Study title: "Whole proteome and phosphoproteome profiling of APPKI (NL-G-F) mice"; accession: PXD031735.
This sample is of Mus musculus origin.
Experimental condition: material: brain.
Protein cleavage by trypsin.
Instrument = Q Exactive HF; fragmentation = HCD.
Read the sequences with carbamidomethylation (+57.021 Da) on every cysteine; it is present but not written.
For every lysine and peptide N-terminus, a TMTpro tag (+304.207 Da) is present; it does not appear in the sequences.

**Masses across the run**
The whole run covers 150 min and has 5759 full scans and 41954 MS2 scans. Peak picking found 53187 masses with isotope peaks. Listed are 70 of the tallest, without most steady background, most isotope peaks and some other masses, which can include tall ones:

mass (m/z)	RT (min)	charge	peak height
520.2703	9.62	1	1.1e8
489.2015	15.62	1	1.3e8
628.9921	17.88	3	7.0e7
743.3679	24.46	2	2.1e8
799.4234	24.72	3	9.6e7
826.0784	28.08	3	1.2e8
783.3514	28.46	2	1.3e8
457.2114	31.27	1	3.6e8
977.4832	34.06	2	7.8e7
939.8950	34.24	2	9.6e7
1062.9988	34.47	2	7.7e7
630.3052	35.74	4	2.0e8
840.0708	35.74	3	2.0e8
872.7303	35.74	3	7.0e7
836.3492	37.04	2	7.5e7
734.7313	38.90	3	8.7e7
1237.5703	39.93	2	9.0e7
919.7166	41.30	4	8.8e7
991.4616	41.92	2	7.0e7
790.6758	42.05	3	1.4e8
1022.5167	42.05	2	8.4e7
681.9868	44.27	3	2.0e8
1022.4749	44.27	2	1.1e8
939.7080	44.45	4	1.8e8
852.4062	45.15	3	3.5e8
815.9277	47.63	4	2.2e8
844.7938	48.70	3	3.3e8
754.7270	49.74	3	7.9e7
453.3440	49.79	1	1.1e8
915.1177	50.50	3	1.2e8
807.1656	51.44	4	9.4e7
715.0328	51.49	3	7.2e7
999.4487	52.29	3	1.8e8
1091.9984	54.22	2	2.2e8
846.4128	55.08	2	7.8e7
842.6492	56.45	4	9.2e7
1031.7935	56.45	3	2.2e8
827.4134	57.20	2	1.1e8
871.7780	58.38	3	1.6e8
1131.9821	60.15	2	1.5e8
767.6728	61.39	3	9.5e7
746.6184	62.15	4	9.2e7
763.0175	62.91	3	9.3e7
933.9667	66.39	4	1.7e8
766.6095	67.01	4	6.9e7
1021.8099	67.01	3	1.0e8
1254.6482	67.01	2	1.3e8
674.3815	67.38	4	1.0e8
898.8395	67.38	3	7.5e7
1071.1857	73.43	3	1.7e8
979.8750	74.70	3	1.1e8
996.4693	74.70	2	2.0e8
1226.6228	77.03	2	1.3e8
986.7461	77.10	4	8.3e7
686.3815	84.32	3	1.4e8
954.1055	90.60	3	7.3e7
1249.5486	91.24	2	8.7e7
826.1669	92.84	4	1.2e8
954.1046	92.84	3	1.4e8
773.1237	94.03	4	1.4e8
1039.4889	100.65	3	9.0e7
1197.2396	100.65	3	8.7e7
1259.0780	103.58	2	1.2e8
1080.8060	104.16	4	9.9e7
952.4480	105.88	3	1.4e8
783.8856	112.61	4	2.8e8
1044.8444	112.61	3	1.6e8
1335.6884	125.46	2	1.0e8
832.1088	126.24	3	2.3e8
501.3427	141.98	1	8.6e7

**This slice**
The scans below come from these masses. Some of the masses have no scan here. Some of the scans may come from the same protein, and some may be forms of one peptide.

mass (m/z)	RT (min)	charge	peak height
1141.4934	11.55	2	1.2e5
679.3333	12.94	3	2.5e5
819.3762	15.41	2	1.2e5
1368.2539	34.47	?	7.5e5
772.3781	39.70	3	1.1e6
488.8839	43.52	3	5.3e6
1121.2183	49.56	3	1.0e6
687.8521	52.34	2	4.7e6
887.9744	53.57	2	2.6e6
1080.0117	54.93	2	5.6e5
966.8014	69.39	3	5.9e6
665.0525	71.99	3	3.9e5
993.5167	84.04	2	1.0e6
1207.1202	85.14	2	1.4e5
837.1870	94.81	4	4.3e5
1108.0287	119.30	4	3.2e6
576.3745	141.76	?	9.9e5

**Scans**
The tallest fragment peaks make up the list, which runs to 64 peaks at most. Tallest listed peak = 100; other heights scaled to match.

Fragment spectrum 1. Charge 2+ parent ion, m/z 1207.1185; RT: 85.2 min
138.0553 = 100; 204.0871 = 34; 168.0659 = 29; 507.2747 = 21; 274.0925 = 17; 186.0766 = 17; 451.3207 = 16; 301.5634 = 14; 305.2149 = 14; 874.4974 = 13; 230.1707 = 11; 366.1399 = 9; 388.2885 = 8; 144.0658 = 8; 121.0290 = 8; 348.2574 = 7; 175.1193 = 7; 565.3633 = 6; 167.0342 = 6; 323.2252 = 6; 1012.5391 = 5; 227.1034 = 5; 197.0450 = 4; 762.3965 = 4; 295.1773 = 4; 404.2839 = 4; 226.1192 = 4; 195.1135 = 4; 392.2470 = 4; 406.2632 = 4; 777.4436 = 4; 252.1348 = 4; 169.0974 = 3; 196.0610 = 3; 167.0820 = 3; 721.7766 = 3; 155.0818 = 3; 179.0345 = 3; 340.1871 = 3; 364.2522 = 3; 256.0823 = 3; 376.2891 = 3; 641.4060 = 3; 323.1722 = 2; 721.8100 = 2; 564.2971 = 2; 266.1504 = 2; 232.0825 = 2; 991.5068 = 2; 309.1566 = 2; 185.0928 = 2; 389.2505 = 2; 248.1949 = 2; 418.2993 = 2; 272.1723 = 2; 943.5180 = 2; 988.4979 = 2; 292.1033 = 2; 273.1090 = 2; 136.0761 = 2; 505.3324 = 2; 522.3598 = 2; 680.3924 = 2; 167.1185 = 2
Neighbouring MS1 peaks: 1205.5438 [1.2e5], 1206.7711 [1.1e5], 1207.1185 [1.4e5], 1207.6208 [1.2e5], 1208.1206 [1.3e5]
Candidates:
* SN(deam)GPT(ph)PELLASSPPDNK [70%]
From: FERM, ARHGEF and pleckstrin domain-containing protein 1 (Farp1, F8VPU2), if the peptide is right
Fragment annotation: 305.21: whole tag | 364.25: a1 | 392.25: b1 | 451.32: y1 | 507.27: b2 | 564.30: b3 | 565.36: y2 | 680.39: y3 | 777.44: y4 | 874.50: y5 | 943.52: y6-H2O

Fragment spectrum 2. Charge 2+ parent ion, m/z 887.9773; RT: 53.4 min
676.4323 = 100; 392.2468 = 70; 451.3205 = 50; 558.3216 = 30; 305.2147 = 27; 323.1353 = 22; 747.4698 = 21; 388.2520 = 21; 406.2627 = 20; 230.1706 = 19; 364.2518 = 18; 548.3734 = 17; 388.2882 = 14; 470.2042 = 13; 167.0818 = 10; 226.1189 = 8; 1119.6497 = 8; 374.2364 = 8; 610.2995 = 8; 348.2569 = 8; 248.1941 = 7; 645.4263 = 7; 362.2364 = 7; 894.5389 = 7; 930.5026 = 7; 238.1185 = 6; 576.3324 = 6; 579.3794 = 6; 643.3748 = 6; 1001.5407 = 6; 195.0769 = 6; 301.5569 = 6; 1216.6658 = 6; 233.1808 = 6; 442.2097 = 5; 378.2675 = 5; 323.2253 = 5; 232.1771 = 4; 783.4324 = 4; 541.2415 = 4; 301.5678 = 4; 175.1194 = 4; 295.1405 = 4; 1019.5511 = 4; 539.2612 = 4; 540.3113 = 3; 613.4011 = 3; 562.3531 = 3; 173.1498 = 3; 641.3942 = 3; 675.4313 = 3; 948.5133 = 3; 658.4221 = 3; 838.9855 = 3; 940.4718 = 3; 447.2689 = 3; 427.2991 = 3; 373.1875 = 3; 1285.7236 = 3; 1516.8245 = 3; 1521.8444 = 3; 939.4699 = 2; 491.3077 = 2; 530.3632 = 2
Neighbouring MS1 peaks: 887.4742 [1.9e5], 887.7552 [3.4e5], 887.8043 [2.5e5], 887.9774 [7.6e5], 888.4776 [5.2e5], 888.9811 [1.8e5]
Candidates:
* SPS(ph)PQFAPQK [99%]
From: Protein Shroom2 (Shroom2, A2ALU4)
Fragment annotation: 226.12: PQ internal | 305.21: whole tag | 364.25: a1 | 373.19: PQF internal | 392.25: b1 | 451.32: y1 | 558.32: b3-H3PO4 | 562.35: y2-NH3 | 579.38: y2 | 658.42: y3-H2O | 676.43: y3 | 747.47: y4 | 783.43: b5-H3PO4 | 838.99: precursor-H3PO4++ | 894.54: y5 | 930.50: b6-H3PO4 | 1001.54: b7-H3PO4 | 1119.65: y7 | 1285.72: y9-H3PO4

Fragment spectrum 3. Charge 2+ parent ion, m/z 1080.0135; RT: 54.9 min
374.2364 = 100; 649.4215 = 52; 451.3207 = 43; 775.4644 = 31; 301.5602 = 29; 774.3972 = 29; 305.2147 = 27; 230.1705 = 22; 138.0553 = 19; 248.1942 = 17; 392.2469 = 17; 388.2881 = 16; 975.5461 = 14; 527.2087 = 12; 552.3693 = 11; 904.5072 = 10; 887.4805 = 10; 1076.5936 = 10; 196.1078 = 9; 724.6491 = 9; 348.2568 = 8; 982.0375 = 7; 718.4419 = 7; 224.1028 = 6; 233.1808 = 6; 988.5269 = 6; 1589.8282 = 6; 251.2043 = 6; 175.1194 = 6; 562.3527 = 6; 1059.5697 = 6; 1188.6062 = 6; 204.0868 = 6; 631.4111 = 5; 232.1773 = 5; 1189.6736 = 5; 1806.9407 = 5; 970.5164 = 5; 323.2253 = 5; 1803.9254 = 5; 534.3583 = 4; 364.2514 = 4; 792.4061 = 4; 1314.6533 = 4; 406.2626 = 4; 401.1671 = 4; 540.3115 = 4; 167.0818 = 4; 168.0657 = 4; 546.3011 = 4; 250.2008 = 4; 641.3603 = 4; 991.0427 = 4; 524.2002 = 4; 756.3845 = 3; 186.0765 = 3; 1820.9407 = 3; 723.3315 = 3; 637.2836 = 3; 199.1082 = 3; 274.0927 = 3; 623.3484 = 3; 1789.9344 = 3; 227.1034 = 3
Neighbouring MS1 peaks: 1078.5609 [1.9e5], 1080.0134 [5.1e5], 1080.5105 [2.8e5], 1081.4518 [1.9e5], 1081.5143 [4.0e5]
Candidates:
* S(ph)PSTDITAEGS(ph)PTK [75%]
* SPS(ph)TDITAEGS(ph)PTK [10%]
* SPST(ph)DITAEGS(ph)PTK [10%]
These differ only in where the modification sits.
From: Potassium voltage-gated channel subfamily KQT member 5 (Kcnq5, Q9JK45)
Fragment annotation, taking the likeliest candidate: 305.21: whole tag | 401.17: PSTD internal | 451.32: y1 | 534.36: y2-H2O | 552.37: y2 | 631.41: y3-H2O | 649.42: y3 | 718.44: y4-H3PO4 | 774.40: b5-H3PO4 | 775.46: y5-H3PO4 | 887.48: b6-H3PO4 | 904.51: y6-H3PO4 | 975.55: y7-H3PO4 | 988.53: b7-H3PO4 | 1059.57: b8-H3PO4 | 1076.59: y8-H3PO4 | 1188.61: b9-H3PO4 | 1189.67: y9-H3PO4 | 1589.83: y13-H3PO4

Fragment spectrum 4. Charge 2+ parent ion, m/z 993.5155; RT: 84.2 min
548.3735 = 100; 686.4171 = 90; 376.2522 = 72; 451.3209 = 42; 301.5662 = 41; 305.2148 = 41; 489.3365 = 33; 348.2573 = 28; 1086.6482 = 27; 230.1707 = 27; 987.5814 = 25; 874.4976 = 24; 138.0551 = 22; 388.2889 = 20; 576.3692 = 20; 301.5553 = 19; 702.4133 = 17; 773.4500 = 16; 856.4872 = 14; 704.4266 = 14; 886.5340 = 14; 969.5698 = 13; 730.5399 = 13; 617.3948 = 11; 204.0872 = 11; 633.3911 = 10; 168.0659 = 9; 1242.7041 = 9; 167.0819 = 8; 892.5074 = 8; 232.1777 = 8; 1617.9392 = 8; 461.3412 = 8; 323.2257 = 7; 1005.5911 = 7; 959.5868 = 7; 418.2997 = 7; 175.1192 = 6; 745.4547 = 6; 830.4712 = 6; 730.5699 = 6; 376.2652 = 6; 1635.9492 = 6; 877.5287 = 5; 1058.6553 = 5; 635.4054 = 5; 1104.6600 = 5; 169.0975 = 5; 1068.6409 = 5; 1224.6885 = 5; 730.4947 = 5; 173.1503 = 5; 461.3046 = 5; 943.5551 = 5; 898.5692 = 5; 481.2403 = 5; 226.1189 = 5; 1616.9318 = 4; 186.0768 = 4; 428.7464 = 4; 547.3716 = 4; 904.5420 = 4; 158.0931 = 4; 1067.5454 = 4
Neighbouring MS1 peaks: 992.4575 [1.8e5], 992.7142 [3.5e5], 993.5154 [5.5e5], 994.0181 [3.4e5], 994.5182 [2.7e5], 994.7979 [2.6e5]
Candidates:
* ALSGS(ph)ATLVS(ph)SPK [50%]
* ALSGS(ph)ATLVSS(ph)PK [20%]
* ALSGSATLVS(ph)S(ph)PK [10%]
* ALSGSAT(ph)LVS(ph)SPK [10%]
These differ only in where the modification sits.
From: Transmembrane and coiled-coil domains protein 2 (Tmcc2, Q80W04)
Fragment annotation, taking the likeliest candidate: 305.21: whole tag | 348.26: a1 | 376.25: b1 | 451.32: y1 | 461.34: a2 | 489.34: b2 | 548.37: y2 | 576.37: b3 | 617.39: y3-H2O | 633.39: b4 | 635.41: y3 | 702.41: b5-H3PO4 | 704.43: y4-H3PO4 | 773.45: b6-H3PO4 | 874.50: b7-H3PO4 | 987.58: b8-H3PO4 | 1067.55: b8-H2O | 1086.65: b9-H3PO4

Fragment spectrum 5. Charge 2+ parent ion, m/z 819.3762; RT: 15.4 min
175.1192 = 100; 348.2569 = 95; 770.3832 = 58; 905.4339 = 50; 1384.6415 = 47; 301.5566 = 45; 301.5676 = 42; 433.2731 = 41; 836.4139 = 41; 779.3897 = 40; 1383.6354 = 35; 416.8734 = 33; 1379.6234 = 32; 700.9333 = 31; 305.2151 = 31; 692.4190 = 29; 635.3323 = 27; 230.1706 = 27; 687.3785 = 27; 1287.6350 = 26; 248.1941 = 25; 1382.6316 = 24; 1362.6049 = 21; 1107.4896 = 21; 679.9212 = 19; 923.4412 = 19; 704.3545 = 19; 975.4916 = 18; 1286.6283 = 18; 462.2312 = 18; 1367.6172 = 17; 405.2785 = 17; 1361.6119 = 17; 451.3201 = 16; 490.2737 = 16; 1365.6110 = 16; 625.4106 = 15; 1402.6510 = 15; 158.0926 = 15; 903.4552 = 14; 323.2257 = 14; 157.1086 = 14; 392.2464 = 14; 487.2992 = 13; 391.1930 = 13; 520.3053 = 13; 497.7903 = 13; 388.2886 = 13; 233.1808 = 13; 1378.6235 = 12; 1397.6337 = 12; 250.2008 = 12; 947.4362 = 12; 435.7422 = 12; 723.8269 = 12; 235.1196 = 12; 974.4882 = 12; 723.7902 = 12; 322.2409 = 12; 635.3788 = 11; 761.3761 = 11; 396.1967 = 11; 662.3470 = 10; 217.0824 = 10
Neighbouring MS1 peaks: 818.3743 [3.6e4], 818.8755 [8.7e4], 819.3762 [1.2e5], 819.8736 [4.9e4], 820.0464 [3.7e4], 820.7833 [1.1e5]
Candidates:
* QSDS(ph)SSSLASER [90%]
From: Leucine-rich repeat serine/threonine-protein kinase 2 (Lrrk2, Q5S006)
Fragment annotation: 157.11: y1-H2O | 158.09: y1-NH3 | 175.12: y1 | 305.22: whole tag | 391.19: y3 | 405.28: a1 | 433.27: b1 | 462.23: y4 | 520.31: b2 | 635.33: b3 | 662.35: y6 | 704.35: b4-H3PO4 | 770.38: precursor-H3PO4++ | 836.41: y8 | 905.43: y9-H3PO4 | 1107.49: y11-H3PO4

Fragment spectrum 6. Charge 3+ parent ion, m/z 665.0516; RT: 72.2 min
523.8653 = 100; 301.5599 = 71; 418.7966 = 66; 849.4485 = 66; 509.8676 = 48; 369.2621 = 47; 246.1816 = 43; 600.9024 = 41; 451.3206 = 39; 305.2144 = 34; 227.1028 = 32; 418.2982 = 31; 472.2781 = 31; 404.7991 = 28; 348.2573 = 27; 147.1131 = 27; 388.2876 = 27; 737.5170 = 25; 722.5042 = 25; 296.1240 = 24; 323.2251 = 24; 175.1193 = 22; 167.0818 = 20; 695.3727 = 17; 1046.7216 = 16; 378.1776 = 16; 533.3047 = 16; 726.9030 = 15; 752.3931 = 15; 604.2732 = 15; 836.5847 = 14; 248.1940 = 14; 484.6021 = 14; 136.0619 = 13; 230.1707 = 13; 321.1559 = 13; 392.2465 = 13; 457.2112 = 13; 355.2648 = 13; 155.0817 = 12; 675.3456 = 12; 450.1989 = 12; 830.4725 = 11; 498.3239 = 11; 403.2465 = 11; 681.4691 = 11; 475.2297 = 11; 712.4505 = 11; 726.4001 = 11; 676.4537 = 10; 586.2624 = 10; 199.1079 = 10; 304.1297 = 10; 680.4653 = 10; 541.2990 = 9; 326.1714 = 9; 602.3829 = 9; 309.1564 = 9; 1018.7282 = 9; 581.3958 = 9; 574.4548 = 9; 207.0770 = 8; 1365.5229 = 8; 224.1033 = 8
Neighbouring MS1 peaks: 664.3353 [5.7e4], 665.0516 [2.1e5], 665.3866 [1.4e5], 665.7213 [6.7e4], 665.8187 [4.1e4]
Candidates: unassigned

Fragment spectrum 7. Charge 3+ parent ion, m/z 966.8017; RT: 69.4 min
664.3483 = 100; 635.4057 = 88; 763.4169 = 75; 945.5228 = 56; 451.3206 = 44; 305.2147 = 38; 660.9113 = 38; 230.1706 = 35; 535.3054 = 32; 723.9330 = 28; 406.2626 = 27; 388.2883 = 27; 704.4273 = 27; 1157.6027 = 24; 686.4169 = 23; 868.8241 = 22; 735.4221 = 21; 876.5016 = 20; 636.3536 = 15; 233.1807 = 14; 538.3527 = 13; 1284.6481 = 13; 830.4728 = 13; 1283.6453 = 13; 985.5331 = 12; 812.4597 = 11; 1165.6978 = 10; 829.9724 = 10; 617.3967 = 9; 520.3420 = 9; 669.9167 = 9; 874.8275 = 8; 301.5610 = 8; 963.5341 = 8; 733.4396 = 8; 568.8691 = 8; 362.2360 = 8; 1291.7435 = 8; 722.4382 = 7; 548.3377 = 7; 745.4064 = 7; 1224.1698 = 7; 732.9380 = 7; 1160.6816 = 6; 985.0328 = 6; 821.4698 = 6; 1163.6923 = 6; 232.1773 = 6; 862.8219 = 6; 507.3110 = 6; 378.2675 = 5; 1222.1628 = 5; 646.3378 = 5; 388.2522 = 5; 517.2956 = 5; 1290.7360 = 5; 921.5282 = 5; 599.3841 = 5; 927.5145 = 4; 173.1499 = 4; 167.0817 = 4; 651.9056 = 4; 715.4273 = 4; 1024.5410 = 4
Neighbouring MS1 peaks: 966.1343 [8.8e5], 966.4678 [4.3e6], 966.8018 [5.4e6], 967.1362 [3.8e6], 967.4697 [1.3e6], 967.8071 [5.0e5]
Candidates: no confident match

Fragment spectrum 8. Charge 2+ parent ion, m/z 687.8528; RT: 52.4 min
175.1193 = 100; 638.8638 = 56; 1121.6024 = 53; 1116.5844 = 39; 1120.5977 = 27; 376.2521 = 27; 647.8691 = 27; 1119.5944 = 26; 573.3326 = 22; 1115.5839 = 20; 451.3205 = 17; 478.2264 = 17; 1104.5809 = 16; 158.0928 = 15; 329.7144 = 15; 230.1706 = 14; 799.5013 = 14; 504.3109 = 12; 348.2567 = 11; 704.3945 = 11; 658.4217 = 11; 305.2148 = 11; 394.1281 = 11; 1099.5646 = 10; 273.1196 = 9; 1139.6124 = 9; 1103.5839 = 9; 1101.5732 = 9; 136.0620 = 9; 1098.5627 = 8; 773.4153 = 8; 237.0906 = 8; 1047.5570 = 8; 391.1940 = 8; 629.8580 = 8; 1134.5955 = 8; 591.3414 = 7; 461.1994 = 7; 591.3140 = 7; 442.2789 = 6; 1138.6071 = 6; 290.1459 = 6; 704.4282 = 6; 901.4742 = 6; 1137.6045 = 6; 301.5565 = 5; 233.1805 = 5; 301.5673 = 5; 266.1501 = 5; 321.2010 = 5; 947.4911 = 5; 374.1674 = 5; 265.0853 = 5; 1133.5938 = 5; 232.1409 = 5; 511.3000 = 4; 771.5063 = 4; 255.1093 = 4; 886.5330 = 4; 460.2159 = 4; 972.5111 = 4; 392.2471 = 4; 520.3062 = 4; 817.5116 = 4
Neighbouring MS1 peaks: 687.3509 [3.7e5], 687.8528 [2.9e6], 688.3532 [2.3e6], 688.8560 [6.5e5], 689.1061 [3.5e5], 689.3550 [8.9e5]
Candidates:
* AQS(ph)LLSTDR [98%]
From: 26S proteasome non-ATPase regulatory subunit 11 (Psmd11, Q8BG32)
Fragment annotation: 158.09: y1-NH3 | 175.12: y1 | 273.12: y2-NH3 | 290.15: y2 | 305.21: whole tag | 348.26: a1 | 374.17: y3-NH3 | 376.25: b1 | 391.19: y3 | 460.22: y4-H2O | 461.20: y4-NH3 | 478.23: y4 | 504.31: b2 | 573.33: b3-H3PO4 | 591.31: y5 | 638.86: precursor-H3PO4++ | 704.39: y6 | 773.42: y7-H3PO4 | 799.50: b5-H3PO4 | 886.53: b6-H3PO4 | 901.47: y8-H3PO4

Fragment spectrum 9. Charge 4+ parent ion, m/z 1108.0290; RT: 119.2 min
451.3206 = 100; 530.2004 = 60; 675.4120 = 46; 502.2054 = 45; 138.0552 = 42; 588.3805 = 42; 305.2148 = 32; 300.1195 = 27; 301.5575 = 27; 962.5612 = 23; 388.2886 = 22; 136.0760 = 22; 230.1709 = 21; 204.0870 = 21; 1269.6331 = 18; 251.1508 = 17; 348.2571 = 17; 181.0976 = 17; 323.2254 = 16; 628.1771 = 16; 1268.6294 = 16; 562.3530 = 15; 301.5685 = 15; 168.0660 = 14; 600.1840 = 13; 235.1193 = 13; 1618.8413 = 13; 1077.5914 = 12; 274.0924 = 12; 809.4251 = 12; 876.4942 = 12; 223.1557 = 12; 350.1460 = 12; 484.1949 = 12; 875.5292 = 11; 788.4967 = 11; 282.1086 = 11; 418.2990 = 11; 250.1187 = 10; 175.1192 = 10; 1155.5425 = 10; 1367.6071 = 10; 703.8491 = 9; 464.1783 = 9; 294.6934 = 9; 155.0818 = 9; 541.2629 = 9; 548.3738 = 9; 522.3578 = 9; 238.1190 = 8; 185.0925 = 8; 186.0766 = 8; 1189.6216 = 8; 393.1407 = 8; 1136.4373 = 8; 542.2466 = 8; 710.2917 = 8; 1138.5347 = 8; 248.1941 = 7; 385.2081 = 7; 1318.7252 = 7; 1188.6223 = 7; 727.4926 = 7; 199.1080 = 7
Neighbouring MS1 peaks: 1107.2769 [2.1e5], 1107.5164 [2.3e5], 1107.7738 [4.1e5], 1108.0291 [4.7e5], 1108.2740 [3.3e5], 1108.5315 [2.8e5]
Candidates:
* LQESISDFY(ph)WYYSGKDIIDESGQHNFS(ph)K [10%]
* LQESISDFYWYYSGKDIIDES(ph)GQHNFS(ph)K [5%]
* LQESISDFYWYY(ph)SGKDIIDESGQHNFS(ph)K [5%]
* LQESISDFYWY(ph)YSGKDIIDESGQHNFS(ph)K [5%]
These differ only in where the modification sits.
From: Ryanodine receptor 3 (Ryr3, A2AGL3), if the peptide is right
Fragment annotation, taking the likeliest candidate: 136.08: Y immonium | 418.30: b1 | 451.32: y1 | 675.41: b3 | 875.53: b5 | 962.56: b6 | 1077.59: b7 | 1269.63: b15-H2O++

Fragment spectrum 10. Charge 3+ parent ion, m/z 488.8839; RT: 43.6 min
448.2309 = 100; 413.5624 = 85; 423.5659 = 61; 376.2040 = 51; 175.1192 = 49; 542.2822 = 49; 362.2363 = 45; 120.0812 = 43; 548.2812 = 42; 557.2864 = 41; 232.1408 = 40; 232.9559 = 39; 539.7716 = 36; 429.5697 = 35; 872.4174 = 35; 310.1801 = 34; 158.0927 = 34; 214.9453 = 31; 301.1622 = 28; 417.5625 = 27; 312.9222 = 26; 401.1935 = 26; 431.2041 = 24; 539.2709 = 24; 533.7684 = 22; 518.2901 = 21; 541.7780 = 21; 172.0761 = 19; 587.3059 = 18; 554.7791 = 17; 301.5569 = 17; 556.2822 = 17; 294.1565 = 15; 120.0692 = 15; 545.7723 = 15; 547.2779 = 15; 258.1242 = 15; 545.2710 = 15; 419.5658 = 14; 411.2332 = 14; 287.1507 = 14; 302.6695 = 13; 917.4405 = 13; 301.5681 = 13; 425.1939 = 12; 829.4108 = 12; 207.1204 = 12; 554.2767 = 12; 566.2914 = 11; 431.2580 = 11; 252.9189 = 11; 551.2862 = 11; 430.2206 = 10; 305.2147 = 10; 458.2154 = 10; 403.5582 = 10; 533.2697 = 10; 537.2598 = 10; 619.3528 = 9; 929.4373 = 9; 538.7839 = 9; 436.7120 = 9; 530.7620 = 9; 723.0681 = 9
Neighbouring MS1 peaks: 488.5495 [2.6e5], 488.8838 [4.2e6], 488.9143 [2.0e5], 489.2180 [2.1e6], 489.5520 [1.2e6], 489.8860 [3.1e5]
Candidates:
* GSS(ph)FRFS(ph)GR [35%]
* GS(ph)SFRFS(ph)GR [10%]
These differ only in where the modification sits.
From: FERM, ARHGEF and pleckstrin domain-containing protein 1 (Farp1, F8VPU2), if the peptide is right
Fragment annotation, taking the likeliest candidate: 120.08: F immonium | 158.09: y1-NH3 | 175.12: y1 | 232.14: y2 | 301.16: y3-H3PO4 | 302.67: y5-H3PO4++ | 305.21: whole tag | 362.24: b1 | 376.20: y6-H3PO4++ | 411.23: b5-H3PO4++ | 425.19: y6++ | 431.26: b2-H2O | 448.23: y4-H3PO4 | 518.29: b3-H3PO4

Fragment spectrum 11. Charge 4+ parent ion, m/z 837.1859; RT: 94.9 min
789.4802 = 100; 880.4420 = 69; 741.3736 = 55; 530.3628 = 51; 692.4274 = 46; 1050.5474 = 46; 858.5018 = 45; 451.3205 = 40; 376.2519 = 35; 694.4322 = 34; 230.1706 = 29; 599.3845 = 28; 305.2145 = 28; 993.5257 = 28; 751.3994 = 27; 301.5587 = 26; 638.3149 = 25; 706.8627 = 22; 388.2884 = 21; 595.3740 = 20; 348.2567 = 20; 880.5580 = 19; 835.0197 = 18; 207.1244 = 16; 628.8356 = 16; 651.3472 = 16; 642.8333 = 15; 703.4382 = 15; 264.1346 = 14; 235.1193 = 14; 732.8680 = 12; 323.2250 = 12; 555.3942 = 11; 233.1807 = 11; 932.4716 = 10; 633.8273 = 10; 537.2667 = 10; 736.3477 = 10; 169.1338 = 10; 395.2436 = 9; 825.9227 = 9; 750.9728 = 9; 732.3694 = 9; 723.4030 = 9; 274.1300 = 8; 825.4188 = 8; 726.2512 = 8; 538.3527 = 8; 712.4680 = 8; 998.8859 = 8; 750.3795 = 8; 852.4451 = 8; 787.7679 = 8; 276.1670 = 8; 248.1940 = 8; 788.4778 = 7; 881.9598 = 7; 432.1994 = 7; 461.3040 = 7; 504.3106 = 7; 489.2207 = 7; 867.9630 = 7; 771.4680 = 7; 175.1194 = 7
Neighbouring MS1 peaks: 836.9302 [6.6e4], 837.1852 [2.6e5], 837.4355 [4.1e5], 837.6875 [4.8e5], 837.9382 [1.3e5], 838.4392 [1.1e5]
Candidates:
* ACTLELGPHQS(ph)PALPKS(ph)PPGSK isolated at M+1 [70%]
* ACT(ph)LELGPHQSPALPKS(ph)PPGSK isolated at M+1 [10%]
These differ only in where the modification sits.
From: FERM, ARHGEF and pleckstrin domain-containing protein 1 (Farp1, F8VPU2)
Fragment annotation, taking the likeliest candidate: 305.21: whole tag | 348.26: a1 | 376.25: b1 | 395.24: y5++ | 451.32: y1 | 538.35: y2 | 595.37: y3 | 692.43: y4 | 694.43: y8-H3PO4++ | 750.97: y9-H3PO4++ | 771.47: y5-H2O | 789.48: y5 | 835.02: y11-H3PO4++ | 858.50: y6-H3PO4

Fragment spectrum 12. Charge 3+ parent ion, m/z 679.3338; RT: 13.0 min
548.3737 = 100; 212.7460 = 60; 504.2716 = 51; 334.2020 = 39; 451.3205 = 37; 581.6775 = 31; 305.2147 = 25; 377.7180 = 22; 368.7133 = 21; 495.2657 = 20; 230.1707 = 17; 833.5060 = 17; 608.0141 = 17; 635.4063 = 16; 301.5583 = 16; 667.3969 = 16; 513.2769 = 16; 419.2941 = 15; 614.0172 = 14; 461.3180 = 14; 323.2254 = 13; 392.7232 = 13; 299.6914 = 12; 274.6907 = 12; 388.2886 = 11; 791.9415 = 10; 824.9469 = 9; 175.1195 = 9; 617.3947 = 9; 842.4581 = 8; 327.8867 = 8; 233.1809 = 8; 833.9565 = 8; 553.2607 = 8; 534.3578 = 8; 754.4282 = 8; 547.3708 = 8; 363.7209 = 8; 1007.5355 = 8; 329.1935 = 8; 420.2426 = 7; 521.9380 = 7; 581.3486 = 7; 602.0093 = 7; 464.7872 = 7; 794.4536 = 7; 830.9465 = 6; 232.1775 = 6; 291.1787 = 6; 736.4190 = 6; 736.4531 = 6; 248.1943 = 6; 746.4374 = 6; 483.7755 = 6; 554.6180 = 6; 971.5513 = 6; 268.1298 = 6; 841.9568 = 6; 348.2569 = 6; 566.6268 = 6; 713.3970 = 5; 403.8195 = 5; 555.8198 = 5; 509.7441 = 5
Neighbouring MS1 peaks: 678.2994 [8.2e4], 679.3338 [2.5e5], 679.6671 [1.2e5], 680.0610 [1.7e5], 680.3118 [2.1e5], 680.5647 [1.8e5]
Candidates:
* RHS(ph)SPS(ph)SPTSPK [70%]
* RHS(ph)SPSS(ph)PTSPK [20%]
These differ only in where the modification sits.
From: Cyclin-dependent kinase 14 (Cdk14, O35495)
Fragment annotation, taking the likeliest candidate: 274.69: y2++ | 291.18: b2-NH3++ | 299.69: b2++ | 305.21: whole tag | 334.20: b3-H3PO4++ | 377.72: b4-H3PO4++ | 451.32: y1 | 461.32: b1 | 509.74: b6-H3PO4++ | 548.37: y2 | 553.26: b7-H3PO4++ | 581.35: b2-NH3 | 617.39: y3-H2O | 635.41: y3 | 667.40: b3-H3PO4 | 736.45: y4 | 754.43: b4-H3PO4 | 833.51: y5

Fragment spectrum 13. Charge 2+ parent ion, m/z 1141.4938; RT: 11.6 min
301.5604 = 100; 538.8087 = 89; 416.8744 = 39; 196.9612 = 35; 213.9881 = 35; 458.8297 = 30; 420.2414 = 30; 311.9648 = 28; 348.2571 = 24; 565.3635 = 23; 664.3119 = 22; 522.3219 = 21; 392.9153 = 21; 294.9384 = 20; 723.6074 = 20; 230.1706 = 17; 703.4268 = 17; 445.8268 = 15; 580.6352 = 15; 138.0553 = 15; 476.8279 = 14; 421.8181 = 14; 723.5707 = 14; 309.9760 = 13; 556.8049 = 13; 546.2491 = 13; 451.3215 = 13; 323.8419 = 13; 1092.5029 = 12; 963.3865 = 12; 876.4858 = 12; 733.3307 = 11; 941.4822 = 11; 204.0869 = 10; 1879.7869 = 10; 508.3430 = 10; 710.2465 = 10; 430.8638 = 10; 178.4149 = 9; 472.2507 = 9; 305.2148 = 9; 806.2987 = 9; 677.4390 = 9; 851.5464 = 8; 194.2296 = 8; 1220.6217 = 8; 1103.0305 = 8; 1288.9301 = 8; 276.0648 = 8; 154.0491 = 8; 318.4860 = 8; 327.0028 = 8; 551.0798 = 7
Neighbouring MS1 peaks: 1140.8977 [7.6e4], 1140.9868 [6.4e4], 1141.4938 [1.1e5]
Candidates:
* DEDS(ph)DDESQSSHGGK isolated at M+1 [90%]
From: E3 UFM1-protein ligase 1 (Ufl1, Q8CCJ3)
Fragment annotation: 305.21: whole tag | 420.24: b1 | 451.32: y1 | 508.34: y2 | 565.36: y3 | 664.31: b3 | 733.33: b4-H3PO4 | 876.49: y6 | 963.39: b6-H3PO4 | 1220.62: y9

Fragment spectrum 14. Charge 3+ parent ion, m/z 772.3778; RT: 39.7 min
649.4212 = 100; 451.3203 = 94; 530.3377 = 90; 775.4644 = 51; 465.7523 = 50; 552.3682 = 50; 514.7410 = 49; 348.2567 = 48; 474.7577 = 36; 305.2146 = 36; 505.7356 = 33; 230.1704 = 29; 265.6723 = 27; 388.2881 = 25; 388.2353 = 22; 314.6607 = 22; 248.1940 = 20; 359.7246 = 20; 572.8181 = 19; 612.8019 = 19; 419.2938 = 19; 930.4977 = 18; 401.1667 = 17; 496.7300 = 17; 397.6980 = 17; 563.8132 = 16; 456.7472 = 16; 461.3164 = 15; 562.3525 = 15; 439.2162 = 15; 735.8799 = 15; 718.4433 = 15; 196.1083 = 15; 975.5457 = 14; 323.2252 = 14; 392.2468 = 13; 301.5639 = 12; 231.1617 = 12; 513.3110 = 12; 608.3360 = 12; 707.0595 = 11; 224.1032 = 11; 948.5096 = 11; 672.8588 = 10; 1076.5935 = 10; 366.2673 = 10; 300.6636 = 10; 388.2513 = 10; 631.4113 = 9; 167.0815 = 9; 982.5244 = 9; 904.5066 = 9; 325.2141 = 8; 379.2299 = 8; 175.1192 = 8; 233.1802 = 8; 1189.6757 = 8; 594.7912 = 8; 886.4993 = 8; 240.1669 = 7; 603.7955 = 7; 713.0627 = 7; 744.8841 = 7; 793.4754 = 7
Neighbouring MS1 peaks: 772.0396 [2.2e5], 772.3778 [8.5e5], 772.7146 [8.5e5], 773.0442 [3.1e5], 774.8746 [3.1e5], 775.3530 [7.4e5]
Candidates:
* RS(ph)PSTDITAEGS(ph)PTK [98%]
From: Potassium voltage-gated channel subfamily KQT member 5 (Kcnq5, Q9JK45)
Fragment annotation: 231.16: b1++ | 265.67: b2-H3PO4++ | 305.21: whole tag | 314.66: b2++ | 325.21: y3++ | 359.72: y4-H3PO4++ | 388.24: y5-H3PO4++ | 397.70: b4-H2O++ | 401.17: PSTD internal | 451.32: y1 | 461.32: b1 | 465.75: b6-H3PO4++ | 505.74: b6-H2O++ | 514.74: b6++ | 530.34: b2-H3PO4 | 552.37: y2 | 572.82: b8-H3PO4++ | 608.34: b9-H3PO4++ | 612.80: b8-H2O++ | 631.41: y3-H2O | 649.42: y3 | 672.86: b10-H3PO4++ | 718.44: y4-H3PO4 | 775.46: y5-H3PO4 | 904.51: y6-H3PO4 | 930.50: b6-H3PO4 | 975.55: y7-H3PO4 | 1076.59: y8-H3PO4 | 1189.68: y9-H3PO4

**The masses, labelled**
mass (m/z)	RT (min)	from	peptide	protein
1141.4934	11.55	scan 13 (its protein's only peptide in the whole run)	DEDS(ph)DDESQSSHGGK isolated at M+1	Ufl1 (rests on one peptide)
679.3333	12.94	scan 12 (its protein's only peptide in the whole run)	RHS(ph)SPS(ph)SPTSPK (site uncertain)	Cdk14 (rests on one peptide)
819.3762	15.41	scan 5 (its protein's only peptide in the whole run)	QSDS(ph)SSSLASER	Lrrk2 (rests on one peptide)
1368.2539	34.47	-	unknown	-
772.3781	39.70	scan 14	RS(ph)PSTDITAEGS(ph)PTK	Kcnq5
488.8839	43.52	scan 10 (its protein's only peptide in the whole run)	GSS(ph)FRFS(ph)GR (only a guess)	Farp1, if the peptide is right (rests on one peptide)
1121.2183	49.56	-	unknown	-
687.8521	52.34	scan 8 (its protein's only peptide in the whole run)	AQS(ph)LLSTDR	Psmd11 (rests on one peptide)
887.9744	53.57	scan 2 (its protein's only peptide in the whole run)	SPS(ph)PQFAPQK	Shroom2 (rests on one peptide)
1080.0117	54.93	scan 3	S(ph)PSTDITAEGS(ph)PTK (site uncertain)	Kcnq5
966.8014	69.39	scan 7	unknown	-
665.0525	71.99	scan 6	unknown	-
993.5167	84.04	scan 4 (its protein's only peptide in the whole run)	ALSGS(ph)ATLVS(ph)SPK (site uncertain)	Tmcc2 (rests on one peptide)
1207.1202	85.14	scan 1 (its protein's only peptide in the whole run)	SN(deam)GPT(ph)PELLASSPPDNK (uncertain)	Farp1, if the peptide is right (rests on one peptide)
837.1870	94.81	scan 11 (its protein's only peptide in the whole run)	ACTLELGPHQS(ph)PALPKS(ph)PPGSK isolated at M+1 (site uncertain)	Farp1 (rests on one peptide)
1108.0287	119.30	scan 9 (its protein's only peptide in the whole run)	LQESISDFY(ph)WYYSGKDIIDESGQHNFS(ph)K (only a guess)	Ryr3, if the peptide is right (rests on one peptide)
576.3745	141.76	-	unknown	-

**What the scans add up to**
- Scans 3 and 14: 2 peptides of Potassium voltage-gated channel subfamily KQT member 5 (Kcnq5, Q9JK45). These scans cover residues 447-461 of its 933 residues.